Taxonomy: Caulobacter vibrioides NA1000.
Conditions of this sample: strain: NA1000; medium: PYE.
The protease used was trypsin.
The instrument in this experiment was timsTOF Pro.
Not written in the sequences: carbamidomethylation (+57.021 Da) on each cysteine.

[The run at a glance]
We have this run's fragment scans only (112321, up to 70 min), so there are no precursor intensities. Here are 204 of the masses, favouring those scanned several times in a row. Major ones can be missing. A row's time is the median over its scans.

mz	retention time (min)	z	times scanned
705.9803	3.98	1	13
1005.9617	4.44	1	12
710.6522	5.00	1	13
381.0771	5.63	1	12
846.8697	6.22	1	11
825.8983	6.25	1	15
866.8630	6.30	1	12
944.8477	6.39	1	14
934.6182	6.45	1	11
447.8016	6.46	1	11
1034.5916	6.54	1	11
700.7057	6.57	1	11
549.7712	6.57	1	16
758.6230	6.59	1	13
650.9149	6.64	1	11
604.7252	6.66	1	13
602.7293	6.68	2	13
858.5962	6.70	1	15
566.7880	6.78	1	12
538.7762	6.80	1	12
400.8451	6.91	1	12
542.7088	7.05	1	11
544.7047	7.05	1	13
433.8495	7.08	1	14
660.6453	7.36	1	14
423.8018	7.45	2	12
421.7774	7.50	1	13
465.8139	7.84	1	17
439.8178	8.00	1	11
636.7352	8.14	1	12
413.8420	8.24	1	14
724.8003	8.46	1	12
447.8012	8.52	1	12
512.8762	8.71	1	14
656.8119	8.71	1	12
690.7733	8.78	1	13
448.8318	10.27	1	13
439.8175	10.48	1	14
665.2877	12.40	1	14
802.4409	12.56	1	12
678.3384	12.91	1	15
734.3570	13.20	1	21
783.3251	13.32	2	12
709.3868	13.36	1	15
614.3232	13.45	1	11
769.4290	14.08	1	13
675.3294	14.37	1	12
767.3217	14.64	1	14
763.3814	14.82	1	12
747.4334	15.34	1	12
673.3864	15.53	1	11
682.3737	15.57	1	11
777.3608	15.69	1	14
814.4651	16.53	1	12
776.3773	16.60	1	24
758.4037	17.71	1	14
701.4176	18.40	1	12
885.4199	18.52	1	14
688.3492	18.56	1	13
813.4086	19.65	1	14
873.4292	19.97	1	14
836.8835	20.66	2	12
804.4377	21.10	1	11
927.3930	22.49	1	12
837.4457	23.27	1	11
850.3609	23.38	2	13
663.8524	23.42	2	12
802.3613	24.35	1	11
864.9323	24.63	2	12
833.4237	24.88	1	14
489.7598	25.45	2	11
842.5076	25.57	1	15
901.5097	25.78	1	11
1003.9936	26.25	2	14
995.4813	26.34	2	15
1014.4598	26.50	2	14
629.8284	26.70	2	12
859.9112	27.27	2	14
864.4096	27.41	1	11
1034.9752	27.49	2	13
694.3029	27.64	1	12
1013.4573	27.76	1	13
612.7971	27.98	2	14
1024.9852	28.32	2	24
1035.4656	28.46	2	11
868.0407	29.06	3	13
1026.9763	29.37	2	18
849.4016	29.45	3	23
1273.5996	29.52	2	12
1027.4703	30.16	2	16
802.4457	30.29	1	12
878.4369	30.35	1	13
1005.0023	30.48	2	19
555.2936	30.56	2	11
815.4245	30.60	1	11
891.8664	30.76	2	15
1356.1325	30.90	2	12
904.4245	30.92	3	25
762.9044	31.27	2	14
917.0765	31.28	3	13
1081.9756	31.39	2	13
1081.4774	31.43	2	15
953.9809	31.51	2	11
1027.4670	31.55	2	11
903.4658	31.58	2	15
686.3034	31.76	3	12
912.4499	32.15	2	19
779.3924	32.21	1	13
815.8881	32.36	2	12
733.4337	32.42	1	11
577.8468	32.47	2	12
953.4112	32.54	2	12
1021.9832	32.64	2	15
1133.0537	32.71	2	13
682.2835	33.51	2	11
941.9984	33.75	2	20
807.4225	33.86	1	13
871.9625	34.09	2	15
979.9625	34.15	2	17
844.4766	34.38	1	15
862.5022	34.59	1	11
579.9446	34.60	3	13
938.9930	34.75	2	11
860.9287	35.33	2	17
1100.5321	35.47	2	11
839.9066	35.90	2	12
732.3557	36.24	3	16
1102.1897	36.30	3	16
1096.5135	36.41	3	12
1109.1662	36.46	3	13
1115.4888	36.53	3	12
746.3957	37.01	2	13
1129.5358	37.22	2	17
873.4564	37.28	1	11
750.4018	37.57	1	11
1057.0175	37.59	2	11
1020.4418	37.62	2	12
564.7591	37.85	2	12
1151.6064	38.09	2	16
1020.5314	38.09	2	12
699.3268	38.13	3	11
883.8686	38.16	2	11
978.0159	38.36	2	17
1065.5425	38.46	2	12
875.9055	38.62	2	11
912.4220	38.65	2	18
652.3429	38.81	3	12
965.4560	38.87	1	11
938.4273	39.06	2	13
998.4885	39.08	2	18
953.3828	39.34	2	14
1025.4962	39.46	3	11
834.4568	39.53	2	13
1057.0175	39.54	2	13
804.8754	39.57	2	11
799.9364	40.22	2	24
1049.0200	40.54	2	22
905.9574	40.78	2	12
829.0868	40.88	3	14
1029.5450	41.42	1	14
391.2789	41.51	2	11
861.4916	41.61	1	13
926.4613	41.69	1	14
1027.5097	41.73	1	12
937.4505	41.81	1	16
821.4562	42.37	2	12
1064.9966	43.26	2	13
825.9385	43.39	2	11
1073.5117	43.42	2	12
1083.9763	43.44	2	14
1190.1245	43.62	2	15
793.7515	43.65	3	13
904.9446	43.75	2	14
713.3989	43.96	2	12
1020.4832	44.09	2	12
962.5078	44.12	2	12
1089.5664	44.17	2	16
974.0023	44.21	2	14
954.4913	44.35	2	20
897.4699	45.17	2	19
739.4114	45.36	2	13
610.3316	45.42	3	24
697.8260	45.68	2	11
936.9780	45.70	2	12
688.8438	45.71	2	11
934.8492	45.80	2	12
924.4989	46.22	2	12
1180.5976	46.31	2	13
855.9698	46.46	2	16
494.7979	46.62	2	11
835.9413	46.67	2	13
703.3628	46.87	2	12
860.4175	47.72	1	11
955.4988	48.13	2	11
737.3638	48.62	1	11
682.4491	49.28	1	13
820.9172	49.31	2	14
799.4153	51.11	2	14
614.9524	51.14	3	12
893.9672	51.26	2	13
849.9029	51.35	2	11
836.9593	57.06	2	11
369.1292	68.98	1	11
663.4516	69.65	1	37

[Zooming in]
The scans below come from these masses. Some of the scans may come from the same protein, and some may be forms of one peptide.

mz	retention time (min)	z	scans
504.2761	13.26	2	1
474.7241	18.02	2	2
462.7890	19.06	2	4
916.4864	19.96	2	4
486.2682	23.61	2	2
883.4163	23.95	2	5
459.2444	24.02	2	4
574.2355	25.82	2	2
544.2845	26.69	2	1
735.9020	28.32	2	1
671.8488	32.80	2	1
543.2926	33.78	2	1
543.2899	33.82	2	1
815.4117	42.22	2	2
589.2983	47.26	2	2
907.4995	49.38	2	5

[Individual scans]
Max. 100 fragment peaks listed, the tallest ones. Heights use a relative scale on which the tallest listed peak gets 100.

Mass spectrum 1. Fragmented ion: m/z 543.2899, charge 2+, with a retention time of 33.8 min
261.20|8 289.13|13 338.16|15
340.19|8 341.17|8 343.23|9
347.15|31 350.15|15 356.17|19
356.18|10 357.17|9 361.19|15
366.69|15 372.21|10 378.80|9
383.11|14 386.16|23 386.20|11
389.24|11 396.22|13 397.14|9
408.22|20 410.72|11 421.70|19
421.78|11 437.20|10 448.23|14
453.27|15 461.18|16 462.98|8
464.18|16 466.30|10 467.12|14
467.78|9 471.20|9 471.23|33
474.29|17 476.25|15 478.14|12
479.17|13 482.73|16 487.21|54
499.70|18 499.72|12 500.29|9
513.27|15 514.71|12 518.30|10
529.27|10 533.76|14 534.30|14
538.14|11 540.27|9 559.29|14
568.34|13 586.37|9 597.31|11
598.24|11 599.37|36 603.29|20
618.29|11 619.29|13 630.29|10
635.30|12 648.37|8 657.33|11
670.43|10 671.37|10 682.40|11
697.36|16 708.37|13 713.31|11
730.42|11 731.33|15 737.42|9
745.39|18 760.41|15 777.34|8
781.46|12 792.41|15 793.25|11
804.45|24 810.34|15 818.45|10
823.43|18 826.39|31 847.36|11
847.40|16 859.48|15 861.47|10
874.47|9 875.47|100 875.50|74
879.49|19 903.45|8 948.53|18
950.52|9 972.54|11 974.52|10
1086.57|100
Likeliest peptide: HAFMPIEIK
Estimated confidence: 0.95
From: Cytochrome c oxidase subunit 2 (coxB, A0A0H3CF54)
What each peak is:
338.16	b(3)-H2O
356.17	b(3)
372.21	y(3)-NH3
389.24	y(3)
487.21	b(4)
534.30	precursor-H2O(2+)
599.37	y(5)
697.36	b(6)
730.42	y(6)
826.39	b(7)
859.48	y(7)-H2O
948.53	y(8)

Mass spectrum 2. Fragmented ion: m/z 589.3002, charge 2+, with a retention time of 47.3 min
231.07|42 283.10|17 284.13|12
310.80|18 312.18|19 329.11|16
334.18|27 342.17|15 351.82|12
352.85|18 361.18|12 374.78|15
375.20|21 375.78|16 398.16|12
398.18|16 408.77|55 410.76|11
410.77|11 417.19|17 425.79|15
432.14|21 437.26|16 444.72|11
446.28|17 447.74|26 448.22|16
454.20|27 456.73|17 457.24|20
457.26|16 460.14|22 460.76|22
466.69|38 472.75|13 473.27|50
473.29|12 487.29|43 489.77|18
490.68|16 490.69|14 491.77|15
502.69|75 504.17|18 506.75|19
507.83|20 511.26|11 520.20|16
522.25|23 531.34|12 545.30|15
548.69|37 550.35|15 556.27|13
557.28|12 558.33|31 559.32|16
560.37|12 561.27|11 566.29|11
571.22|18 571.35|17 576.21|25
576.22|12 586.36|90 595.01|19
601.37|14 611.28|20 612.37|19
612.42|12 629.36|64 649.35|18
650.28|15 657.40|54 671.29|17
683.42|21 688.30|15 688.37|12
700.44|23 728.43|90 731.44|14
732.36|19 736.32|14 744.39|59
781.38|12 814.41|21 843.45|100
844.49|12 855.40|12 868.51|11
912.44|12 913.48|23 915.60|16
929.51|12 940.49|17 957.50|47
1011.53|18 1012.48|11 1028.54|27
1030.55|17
Likeliest peptide: VPYLLAADNAM
Estimated confidence: 0.98
From: Cytochrome c oxidase subunit 2 (coxB, A0A0H3CF54)
What each peak is:
342.17	b(3)-H2O
432.14	y(4)-H2O
473.27	b(4)
487.29	int. PYLL
504.17	y(5)-NH3
586.36	b(5)
629.36	int. PYLLAA
657.40	b(6)
688.30	y(7)-NH3
700.44	a(7)
728.43	b(7)
843.45	b(8)
929.51	a(9)
940.49	b(9)-NH3
957.50	b(9)
1011.53	b(10)-NH3
1028.54	b(10)

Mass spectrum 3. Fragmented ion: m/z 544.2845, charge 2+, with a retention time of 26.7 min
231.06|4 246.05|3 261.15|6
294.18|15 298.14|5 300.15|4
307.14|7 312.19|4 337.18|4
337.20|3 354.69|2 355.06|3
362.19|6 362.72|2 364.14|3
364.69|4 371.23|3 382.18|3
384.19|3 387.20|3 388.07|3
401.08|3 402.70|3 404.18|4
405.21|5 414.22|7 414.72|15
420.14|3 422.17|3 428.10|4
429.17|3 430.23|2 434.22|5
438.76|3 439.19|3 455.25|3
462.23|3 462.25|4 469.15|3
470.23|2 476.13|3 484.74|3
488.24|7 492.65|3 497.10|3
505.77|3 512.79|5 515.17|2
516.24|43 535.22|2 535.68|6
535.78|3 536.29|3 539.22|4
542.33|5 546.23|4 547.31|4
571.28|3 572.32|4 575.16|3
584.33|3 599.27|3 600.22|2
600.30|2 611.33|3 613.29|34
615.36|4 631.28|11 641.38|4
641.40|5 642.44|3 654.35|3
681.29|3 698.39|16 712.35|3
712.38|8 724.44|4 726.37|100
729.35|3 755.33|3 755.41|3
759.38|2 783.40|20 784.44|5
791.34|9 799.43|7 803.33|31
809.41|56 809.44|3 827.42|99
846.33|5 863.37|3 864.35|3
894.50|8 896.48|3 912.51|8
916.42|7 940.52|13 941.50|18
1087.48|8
Likeliest peptide: RTEEPITLE
Estimated confidence: 0.98
From: Parvulin-like PPIase (CCNA_03163, A0A0H3CAX1)
What each peak is:
261.15	y(2)
298.14	b(5)-H2O(2+)
354.69	b(6)-H2O(2+)
362.19	y(3)
387.20	b(3)
405.21	b(7)-H2O(2+)
414.22	b(7)(2+)
462.25	b(8)-NH3(2+)
488.24	a(4)
516.24	b(4)
535.78	precursor-NH3(2+)
572.32	y(5)
613.29	b(5)
698.39	a(6)
726.37	b(6)
799.43	a(7)
809.41	b(7)-H2O
827.42	b(7)
912.51	a(8)
940.52	b(8)

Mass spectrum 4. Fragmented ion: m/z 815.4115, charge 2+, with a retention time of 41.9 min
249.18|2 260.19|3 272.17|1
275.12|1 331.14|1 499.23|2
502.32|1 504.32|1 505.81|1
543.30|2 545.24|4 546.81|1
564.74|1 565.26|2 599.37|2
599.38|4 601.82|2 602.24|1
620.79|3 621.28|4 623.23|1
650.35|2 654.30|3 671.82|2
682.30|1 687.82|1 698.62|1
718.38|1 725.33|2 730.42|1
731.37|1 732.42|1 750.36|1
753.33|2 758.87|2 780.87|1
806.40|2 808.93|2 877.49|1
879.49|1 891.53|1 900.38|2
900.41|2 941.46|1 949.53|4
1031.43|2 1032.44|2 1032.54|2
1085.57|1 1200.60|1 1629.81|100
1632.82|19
Relative to scan 1, this peptide measures about 544.24 Da heavier. The peaks in common include that scan's y(5) and y(6). Moved by the same mass: that scan's b(3) to 900.41 (b(8) here), b(4) to 1031.43 (b(9) here).
Likeliest peptide: LCGVDHAFMPIEIK
Estimated confidence: 0.99
From: Cytochrome c oxidase subunit 2 (coxB, A0A0H3CF54)
What each peak is:
260.19	y(2)
331.14	b(3)
502.32	y(4)
543.30	y(9)(2+)
545.24	b(5)
599.38	y(5)
621.28	b(11)(2+)
650.35	y(11)(2+)
682.30	b(6)
730.42	y(6)
750.36	y(13)-NH3(2+)
753.33	b(7)
758.87	y(13)(2+)
806.40	precursor-H2O(2+)
877.49	y(7)
900.41	b(8)
1031.43	b(9)
1032.44	b(9) M+1
1085.57	y(9)
1200.60	y(10)
1629.81	precursor

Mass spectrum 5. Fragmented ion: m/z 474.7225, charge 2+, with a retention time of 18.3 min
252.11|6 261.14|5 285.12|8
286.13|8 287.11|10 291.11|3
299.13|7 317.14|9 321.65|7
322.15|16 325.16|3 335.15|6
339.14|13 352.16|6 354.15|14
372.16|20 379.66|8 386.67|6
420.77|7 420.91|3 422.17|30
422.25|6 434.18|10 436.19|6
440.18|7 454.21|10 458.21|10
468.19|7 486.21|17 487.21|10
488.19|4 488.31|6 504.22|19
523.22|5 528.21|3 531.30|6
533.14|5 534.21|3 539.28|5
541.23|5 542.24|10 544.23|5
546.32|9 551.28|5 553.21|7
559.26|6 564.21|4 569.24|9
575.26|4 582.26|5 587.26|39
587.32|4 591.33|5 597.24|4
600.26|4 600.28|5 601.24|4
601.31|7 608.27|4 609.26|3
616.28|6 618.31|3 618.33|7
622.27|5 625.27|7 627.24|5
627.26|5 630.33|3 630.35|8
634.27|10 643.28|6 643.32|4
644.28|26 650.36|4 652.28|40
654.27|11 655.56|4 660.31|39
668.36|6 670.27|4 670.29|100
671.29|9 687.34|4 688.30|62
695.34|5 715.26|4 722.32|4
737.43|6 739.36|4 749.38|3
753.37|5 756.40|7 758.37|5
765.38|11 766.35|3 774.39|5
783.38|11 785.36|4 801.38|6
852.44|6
Likeliest peptide: FSHNTTIE
Estimated confidence: 0.95
From: Cytochrome c oxidase subunit 2 (coxB, A0A0H3CF54)
What each peak is:
261.14	y(2)
285.12	b(5)-H2O(2+)
317.14	int. NTT
339.14	int. SHN
354.15	b(3)-H2O
372.16	b(3)
440.18	int. SHNT
468.19	b(4)-H2O
486.21	b(4)
559.26	a(5)
569.24	b(5)-H2O
587.26	b(5)
660.31	a(6)
670.29	b(6)-H2O
671.29	b(6)-NH3
688.30	b(6)
783.38	b(7)-H2O
801.38	b(7)

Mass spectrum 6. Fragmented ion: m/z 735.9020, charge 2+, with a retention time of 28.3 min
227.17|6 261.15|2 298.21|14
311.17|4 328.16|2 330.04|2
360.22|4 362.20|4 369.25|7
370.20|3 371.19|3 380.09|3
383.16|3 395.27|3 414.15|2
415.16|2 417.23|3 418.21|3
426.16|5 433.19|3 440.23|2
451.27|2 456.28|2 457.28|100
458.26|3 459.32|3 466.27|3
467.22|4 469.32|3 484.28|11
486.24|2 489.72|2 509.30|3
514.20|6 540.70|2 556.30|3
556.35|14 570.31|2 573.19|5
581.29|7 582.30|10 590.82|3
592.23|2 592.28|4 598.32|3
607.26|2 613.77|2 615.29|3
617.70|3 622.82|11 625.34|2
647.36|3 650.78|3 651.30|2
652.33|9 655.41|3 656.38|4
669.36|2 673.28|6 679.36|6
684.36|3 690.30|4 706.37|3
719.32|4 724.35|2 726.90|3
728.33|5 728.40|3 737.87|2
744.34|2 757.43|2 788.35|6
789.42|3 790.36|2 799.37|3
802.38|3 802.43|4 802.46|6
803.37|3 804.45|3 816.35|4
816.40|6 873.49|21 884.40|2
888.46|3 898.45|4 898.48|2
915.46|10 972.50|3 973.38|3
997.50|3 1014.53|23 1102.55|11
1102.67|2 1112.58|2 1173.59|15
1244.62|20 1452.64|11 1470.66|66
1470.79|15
Likeliest peptide: LLAADNAM[+15.9949]VVPVNK
Estimated confidence: 0.99
From: Cytochrome c oxidase subunit 2 (coxB, A0A0H3CF54)
What each peak is:
227.17	b(2)
261.15	y(2)
298.21	b(3)
360.22	y(3)
369.25	b(4)
371.19	int. LAAD
395.27	int. VVPV
456.28	a(5)
457.28	y(4)
466.27	b(5)-H2O
484.28	b(5)
556.35	y(5)
581.29	b(6)-NH3
590.82	y(12)-CH4SO(2+)
598.32	b(6)
622.82	y(12)(2+)
647.36	y(13)-CH4SO(2+)
652.33	b(7)-NH3
655.41	y(6)
669.36	b(7)
679.36	y(13)(2+)
726.90	precursor-H2O(2+)
799.37	b(8)-NH3
802.46	y(7)
816.40	b(8)
873.49	y(8)
915.46	b(9)
997.50	b(10)-NH3
1014.53	b(10)
1102.55	y(10)
1173.59	y(11)
1244.62	y(12)
1470.79	precursor

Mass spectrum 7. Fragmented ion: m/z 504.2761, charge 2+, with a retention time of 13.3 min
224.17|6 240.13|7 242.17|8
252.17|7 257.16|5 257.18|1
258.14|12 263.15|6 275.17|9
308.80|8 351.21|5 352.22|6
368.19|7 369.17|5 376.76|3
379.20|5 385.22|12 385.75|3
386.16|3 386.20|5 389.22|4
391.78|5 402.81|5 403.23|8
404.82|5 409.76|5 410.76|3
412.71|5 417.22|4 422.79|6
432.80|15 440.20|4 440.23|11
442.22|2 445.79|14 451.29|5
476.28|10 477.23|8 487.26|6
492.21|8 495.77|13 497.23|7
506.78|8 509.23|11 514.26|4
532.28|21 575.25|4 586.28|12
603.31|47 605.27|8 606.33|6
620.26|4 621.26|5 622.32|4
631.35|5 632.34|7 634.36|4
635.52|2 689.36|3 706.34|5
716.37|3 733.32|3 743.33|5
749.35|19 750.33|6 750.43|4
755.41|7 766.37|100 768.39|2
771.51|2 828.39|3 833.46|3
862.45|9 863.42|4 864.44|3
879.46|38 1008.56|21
Likeliest peptide: KLYAEQQK
Estimated confidence: 0.99
From: Parvulin-like PPIase (CCNA_03163, A0A0H3CAX1)
What each peak is:
224.17	b(2)-H2O
257.16	y(2)-H2O
258.14	y(2)-NH3
275.17	y(2)
385.22	y(3)-H2O
386.20	y(3)-NH3
403.23	y(3)
440.23	y(7)(2+)
476.28	b(4)
477.23	int. LYAE
495.77	precursor-NH3(2+)
514.26	y(4)-H2O
532.28	y(4)
586.28	y(5)-NH3
603.31	y(5)
716.37	b(6)-NH3
749.35	y(6)-NH3
766.37	y(6)
862.45	y(7)-NH3
879.46	y(7)

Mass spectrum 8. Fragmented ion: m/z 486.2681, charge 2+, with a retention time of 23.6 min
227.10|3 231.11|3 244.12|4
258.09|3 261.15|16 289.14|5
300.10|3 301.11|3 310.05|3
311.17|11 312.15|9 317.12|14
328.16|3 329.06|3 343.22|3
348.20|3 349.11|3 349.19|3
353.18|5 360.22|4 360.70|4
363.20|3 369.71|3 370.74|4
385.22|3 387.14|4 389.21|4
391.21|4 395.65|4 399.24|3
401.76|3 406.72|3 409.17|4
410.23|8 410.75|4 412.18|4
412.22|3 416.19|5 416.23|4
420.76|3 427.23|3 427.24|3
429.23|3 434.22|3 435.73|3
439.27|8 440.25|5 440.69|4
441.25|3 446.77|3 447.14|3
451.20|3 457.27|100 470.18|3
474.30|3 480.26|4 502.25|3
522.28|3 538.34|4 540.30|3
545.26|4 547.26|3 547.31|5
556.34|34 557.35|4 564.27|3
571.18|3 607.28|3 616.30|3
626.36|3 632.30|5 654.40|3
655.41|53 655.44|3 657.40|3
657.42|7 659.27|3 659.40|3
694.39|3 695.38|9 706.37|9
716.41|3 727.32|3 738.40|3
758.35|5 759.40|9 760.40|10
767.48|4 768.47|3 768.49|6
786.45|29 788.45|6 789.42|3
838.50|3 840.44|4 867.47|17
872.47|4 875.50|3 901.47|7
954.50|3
Relative to scan 6, this peptide measures about 499.27 Da lighter. Recurring here: that scan's y(2), y(3), y(4), y(5) and y(6). Moved by the same mass: that scan's b(8) to 317.12 (b(3) here), b(9) to 416.19 (b(4) here).
Likeliest peptide: NAMVVPVNK
Estimated confidence: 0.99
From: Cytochrome c oxidase subunit 2 (coxB, A0A0H3CF54)
What each peak is:
231.11	int. MV
244.12	y(2)-NH3
261.15	y(2)
289.14	a(3)
300.10	b(3)-NH3
311.17	int. PVN
317.12	b(3)
360.22	y(3)
385.22	y(7)-NH3(2+)
416.19	b(4)
427.23	int. MVVP
440.25	y(4)-NH3
457.27	y(4)
556.34	y(5)
655.41	y(6)
786.45	y(7)
840.44	y(8)-NH3

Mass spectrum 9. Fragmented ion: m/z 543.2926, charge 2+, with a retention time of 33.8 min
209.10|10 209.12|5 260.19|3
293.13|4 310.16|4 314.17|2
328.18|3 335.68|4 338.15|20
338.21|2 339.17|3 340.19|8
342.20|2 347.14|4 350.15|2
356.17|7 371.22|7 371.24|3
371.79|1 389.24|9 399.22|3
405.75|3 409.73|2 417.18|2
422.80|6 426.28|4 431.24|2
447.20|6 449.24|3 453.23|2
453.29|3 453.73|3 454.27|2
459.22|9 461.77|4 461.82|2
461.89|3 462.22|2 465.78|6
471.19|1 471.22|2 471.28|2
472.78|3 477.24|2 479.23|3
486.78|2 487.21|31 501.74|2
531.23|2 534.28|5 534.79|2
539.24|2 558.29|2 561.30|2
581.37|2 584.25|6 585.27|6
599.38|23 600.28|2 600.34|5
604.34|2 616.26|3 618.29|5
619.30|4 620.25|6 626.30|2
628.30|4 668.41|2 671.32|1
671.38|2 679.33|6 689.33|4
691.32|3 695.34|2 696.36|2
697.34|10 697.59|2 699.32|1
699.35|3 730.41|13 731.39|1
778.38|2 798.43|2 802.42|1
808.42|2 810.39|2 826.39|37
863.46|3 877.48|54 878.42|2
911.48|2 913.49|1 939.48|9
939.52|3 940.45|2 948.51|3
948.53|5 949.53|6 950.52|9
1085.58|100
The same precursor as scan 1 and at about the same time. Shared peaks include scan 1's b(3), b(4), b(6), b(7), y(3), y(5), y(6) and y(8).
Likeliest peptide: HAFMPIEIK
Estimated confidence: 0.99
From: Cytochrome c oxidase subunit 2 (coxB, A0A0H3CF54)
What each peak is:
209.10	b(2)
260.19	y(2)
328.18	a(3)
340.19	int. PIE
350.15	int. AFM
356.17	b(3)
371.22	y(3)-H2O
389.24	y(3)
447.20	int. AFMP
459.22	a(4)
471.22	int. MPIE
487.21	b(4)
534.28	precursor-H2O(2+)
581.37	y(5)-H2O
584.25	b(5)
599.38	y(5)
679.33	b(6)-H2O
697.34	b(6)
730.41	y(6)
826.39	b(7)
877.48	y(7)
911.48	a(8)
939.48	b(8)
948.53	y(8)
1085.58	precursor

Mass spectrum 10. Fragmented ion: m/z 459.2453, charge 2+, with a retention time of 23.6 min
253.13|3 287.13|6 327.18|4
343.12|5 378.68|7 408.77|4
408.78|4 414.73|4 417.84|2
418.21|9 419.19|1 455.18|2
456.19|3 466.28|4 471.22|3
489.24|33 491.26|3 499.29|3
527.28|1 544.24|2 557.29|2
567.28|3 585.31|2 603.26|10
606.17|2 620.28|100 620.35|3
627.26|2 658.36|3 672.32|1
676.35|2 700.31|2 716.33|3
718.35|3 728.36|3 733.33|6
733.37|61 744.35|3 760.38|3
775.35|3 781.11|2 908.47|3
Likeliest peptide: ALIMANER
Estimated confidence: 0.98
From: Phosphate regulon transcriptional regulatory protein PhoB (phoB, A0A0H3C4Z4)
What each peak is:
287.13	y(2)-NH3
414.73	y(7)-H2O(2+)
418.21	y(3)
471.22	y(4)-H2O
489.24	y(4)
603.26	y(5)-NH3
620.28	y(5)
716.33	y(6)-NH3
733.37	y(6)

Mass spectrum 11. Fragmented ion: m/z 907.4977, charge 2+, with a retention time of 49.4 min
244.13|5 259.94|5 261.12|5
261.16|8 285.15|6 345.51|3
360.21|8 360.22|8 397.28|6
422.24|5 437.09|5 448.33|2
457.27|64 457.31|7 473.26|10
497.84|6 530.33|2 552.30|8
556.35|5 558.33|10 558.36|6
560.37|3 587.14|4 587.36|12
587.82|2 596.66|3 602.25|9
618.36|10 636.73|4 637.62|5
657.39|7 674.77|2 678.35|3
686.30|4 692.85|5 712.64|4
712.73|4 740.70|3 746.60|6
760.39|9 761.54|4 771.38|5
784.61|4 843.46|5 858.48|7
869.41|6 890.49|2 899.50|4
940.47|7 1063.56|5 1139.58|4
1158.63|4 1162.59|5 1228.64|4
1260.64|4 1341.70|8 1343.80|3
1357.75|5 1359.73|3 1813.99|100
Against scan 8, this peptide measures about 842.46 Da heavier. The peaks in common include that scan's y(2), y(3), y(4) and y(5).
Likeliest peptide: VPYLLAADNAMVVPVNK
Estimated confidence: 0.99
From: Cytochrome c oxidase subunit 2 (coxB, A0A0H3CF54)
What each peak is:
244.13	y(2)-NH3
261.16	y(2)
360.22	y(3)
457.27	y(4)
556.35	y(5)
558.33	int. PYLLA
657.39	b(6)
843.46	b(8)
940.47	b(9)-NH3
1139.58	y(11)-H2O
1228.64	y(12)
1341.70	y(13)
1813.99	precursor

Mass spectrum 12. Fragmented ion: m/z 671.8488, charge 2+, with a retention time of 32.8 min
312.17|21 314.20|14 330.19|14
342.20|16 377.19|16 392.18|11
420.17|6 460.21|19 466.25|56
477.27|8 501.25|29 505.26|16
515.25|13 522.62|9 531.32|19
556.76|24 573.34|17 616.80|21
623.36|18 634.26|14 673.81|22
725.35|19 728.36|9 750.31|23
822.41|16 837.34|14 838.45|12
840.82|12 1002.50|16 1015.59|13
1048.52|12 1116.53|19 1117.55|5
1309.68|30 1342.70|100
Likeliest peptide: LLDYLMQHPGR
Estimated confidence: 0.99
From: Phosphate regulon transcriptional regulatory protein PhoB (phoB, A0A0H3C4Z4)
What each peak is:
312.17	y(3)-NH3
314.20	a(3)
342.20	b(3)
392.18	int. LDY
466.25	y(4)
477.27	a(4)
501.25	y(8)(2+)
505.26	b(4)
725.35	y(6)
838.45	y(7)
1116.53	y(9)
1342.70	precursor

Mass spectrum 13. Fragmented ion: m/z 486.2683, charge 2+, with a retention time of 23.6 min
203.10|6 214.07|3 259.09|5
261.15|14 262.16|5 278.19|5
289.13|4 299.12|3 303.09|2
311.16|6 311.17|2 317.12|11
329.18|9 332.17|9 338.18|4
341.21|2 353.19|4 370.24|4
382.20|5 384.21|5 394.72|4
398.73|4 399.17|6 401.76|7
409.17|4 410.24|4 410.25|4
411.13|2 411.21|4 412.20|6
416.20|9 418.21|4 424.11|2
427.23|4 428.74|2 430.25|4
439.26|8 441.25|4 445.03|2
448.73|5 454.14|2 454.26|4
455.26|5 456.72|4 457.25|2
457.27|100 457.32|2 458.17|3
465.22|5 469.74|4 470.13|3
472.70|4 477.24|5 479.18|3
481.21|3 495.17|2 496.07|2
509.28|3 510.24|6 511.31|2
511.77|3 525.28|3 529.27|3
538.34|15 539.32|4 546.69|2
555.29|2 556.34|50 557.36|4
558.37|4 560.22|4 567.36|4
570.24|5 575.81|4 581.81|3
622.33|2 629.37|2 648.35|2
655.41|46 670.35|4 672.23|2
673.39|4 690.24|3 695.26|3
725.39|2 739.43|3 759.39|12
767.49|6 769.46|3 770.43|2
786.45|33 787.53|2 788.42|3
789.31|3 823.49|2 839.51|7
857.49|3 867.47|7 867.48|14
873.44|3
The same precursor as scan 8 and at about the same time. Recurring here: scan 8's b(3), b(4), y(2), y(4), y(5), y(6) and y(7).
Likeliest peptide: NAMVVPVNK
Estimated confidence: 0.99
From: Cytochrome c oxidase subunit 2 (coxB, A0A0H3CF54)
What each peak is:
261.15	y(2)
289.13	a(3)
299.12	b(3)-H2O
317.12	b(3)
399.17	b(4)-NH3
410.24	int. VPVN
416.20	b(4)
439.26	y(4)-H2O
457.27	y(4)
539.32	y(5)-NH3
556.34	y(5)
655.41	y(6)
786.45	y(7)
857.49	y(8)

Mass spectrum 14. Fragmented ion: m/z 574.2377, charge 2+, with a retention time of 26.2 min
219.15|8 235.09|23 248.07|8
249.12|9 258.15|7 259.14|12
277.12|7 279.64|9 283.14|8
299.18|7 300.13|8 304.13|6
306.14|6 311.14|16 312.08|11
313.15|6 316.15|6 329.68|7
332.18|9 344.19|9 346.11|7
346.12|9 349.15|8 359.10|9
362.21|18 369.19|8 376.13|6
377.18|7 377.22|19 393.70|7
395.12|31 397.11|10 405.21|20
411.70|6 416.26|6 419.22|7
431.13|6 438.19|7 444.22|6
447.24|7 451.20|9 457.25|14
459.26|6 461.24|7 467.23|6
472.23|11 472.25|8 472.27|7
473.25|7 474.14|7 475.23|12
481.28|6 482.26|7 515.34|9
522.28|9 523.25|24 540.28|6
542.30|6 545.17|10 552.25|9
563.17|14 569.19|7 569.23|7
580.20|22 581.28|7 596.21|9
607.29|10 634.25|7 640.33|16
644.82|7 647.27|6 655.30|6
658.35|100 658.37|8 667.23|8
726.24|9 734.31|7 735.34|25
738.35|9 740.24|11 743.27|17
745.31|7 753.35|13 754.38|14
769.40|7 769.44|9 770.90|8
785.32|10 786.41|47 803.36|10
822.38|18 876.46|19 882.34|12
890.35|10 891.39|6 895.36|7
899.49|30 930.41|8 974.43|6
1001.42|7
Likeliest peptide: TGVFYGQCSE
Estimated confidence: 0.98
From: Cytochrome c oxidase subunit 2 (coxB, A0A0H3CF54)
What each peak is:
235.09	y(2)
258.15	b(3)
377.22	a(4)
395.12	y(3)
405.21	b(4)
563.17	y(5)-NH3
580.20	y(5)
607.29	b(6)-H2O
726.24	y(6)-NH3
735.34	b(7)-H2O
743.27	y(6)
753.35	b(7)
890.35	y(7)

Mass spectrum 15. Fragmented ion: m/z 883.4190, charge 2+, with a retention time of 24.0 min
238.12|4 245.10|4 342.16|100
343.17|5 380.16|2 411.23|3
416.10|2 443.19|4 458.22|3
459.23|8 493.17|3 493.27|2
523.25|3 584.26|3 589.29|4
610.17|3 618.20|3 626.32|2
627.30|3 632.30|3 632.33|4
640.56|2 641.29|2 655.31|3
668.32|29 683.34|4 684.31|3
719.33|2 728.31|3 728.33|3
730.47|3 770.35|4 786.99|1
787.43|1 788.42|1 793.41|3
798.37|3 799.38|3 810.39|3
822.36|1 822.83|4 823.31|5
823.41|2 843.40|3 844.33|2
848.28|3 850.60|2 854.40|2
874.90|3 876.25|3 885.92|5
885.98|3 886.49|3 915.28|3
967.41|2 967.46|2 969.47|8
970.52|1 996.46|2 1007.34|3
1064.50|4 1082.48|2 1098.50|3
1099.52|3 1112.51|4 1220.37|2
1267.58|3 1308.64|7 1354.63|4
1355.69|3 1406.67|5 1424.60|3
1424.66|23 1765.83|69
Likeliest peptide: SQELPAGSAQEPASAPPE
Estimated confidence: 0.70
From: Parvulin-like PPIase (CCNA_03163, A0A0H3CAX1), if the peptide is right
What each peak is:
342.16	y(3)
458.22	b(4)
626.32	b(6)
668.32	y(7)
683.34	b(7)
770.35	b(8)
823.41	b(9)-H2O
874.90	precursor-NH3(2+)
969.47	b(10)
996.46	y(10)
1098.50	b(11)
1406.67	b(15)-H2O
1424.66	b(15)
1765.83	precursor

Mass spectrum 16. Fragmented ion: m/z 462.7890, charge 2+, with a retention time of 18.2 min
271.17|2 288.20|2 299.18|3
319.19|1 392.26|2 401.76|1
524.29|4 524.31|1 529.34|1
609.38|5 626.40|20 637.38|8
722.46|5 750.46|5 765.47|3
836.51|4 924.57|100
Likeliest peptide: AARPQIIR
Estimated confidence: 0.99
From: Parvulin-like PPIase (CCNA_03163, A0A0H3CAX1)
What each peak is:
271.17	y(2)-NH3
288.20	y(2)
299.18	b(3)
319.19	b(6)(2+)
524.29	b(5)
529.34	y(4)
609.38	y(5)-NH3
626.40	y(5)
637.38	b(6)
722.46	a(7)
750.46	b(7)
765.47	y(6)-NH3
836.51	y(7)-NH3
924.57	precursor

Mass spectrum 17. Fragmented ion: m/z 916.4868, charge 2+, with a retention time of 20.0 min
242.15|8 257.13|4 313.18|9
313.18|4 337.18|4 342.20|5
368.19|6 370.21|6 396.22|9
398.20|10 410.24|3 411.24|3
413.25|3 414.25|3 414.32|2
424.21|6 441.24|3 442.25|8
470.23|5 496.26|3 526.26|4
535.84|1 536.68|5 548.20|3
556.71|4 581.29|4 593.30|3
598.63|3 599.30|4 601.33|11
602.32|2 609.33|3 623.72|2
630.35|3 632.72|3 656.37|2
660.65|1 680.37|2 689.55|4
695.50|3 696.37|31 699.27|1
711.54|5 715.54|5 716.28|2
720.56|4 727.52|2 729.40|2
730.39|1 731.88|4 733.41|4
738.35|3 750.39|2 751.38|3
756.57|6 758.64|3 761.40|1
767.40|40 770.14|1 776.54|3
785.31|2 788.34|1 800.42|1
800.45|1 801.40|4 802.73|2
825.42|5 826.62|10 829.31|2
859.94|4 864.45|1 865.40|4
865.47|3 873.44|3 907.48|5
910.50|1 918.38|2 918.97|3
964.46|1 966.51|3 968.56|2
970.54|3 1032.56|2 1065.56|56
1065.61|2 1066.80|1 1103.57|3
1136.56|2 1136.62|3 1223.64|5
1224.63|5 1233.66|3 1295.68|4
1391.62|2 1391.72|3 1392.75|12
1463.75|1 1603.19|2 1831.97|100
Likeliest peptide: LQGAAPASAPPAAQPAQSAK
Estimated confidence: 0.99
From: Parvulin-like PPIase (CCNA_03163, A0A0H3CAX1)
What each peak is:
242.15	b(2)
257.13	int. QGA
337.18	int. APPA
368.19	int. PAAQ
370.21	b(4)
413.25	a(5)
441.24	b(5)
601.33	y(6)
609.33	b(7)
696.37	b(8)
729.40	y(7)
731.88	y(16)(2+)
750.39	b(9)-NH3
767.40	b(9)
800.42	y(8)
859.94	y(19)(2+)
864.45	b(10)
907.48	precursor-H2O(2+)
1032.56	b(12)
1065.56	y(11)
1103.57	b(13)
1136.62	y(12)
1223.64	y(13)
1391.72	y(15)

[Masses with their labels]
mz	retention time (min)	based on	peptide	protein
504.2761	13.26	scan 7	KLYAEQQK	Parvulin-like PPIase (A0A0H3CAX1)
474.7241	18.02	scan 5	FSHNTTIE	coxB
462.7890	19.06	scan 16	AARPQIIR	Parvulin-like PPIase (A0A0H3CAX1)
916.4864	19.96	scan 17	LQGAAPASAPPAAQPAQSAK	Parvulin-like PPIase (A0A0H3CAX1)
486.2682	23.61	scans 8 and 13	NAMVVPVNK	coxB
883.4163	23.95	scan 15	SQELPAGSAQEPASAPPE (uncertain)	Parvulin-like PPIase (A0A0H3CAX1), if the peptide is right
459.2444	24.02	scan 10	ALIMANER	phoB
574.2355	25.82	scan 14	TGVFYGQCSE	coxB
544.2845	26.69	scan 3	RTEEPITLE	Parvulin-like PPIase (A0A0H3CAX1)
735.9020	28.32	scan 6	LLAADNAM[+15.9949]VVPVNK	coxB
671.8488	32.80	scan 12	LLDYLMQHPGR	phoB
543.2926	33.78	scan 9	HAFMPIEIK	coxB
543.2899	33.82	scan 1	HAFMPIEIK	coxB
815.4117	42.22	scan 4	LCGVDHAFMPIEIK	coxB
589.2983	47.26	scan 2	VPYLLAADNAM	coxB
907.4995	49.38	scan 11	VPYLLAADNAMVVPVNK	coxB

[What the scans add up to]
- Scans 1, 2, 4, 5, 6, 8, 9, 11, 13 and 14: 8 peptides of Cytochrome c oxidase subunit 2 (coxB, A0A0H3CF54). These scans cover residues 96-103, 174-190 and 231-254 of its 309 residues.
- Scans 3, 7, 16 and 17: 4 peptides of Parvulin-like PPIase (CCNA_03163, A0A0H3CAX1). These scans cover residues 138-145, 242-258 and 303-322 of its 323 residues. Scan 15 may belong here too.
- Scans 10 and 12: 2 peptides of Phosphate regulon transcriptional regulatory protein PhoB (phoB, A0A0H3C4Z4). These scans cover residues 38-45 and 162-172 of its 230 residues.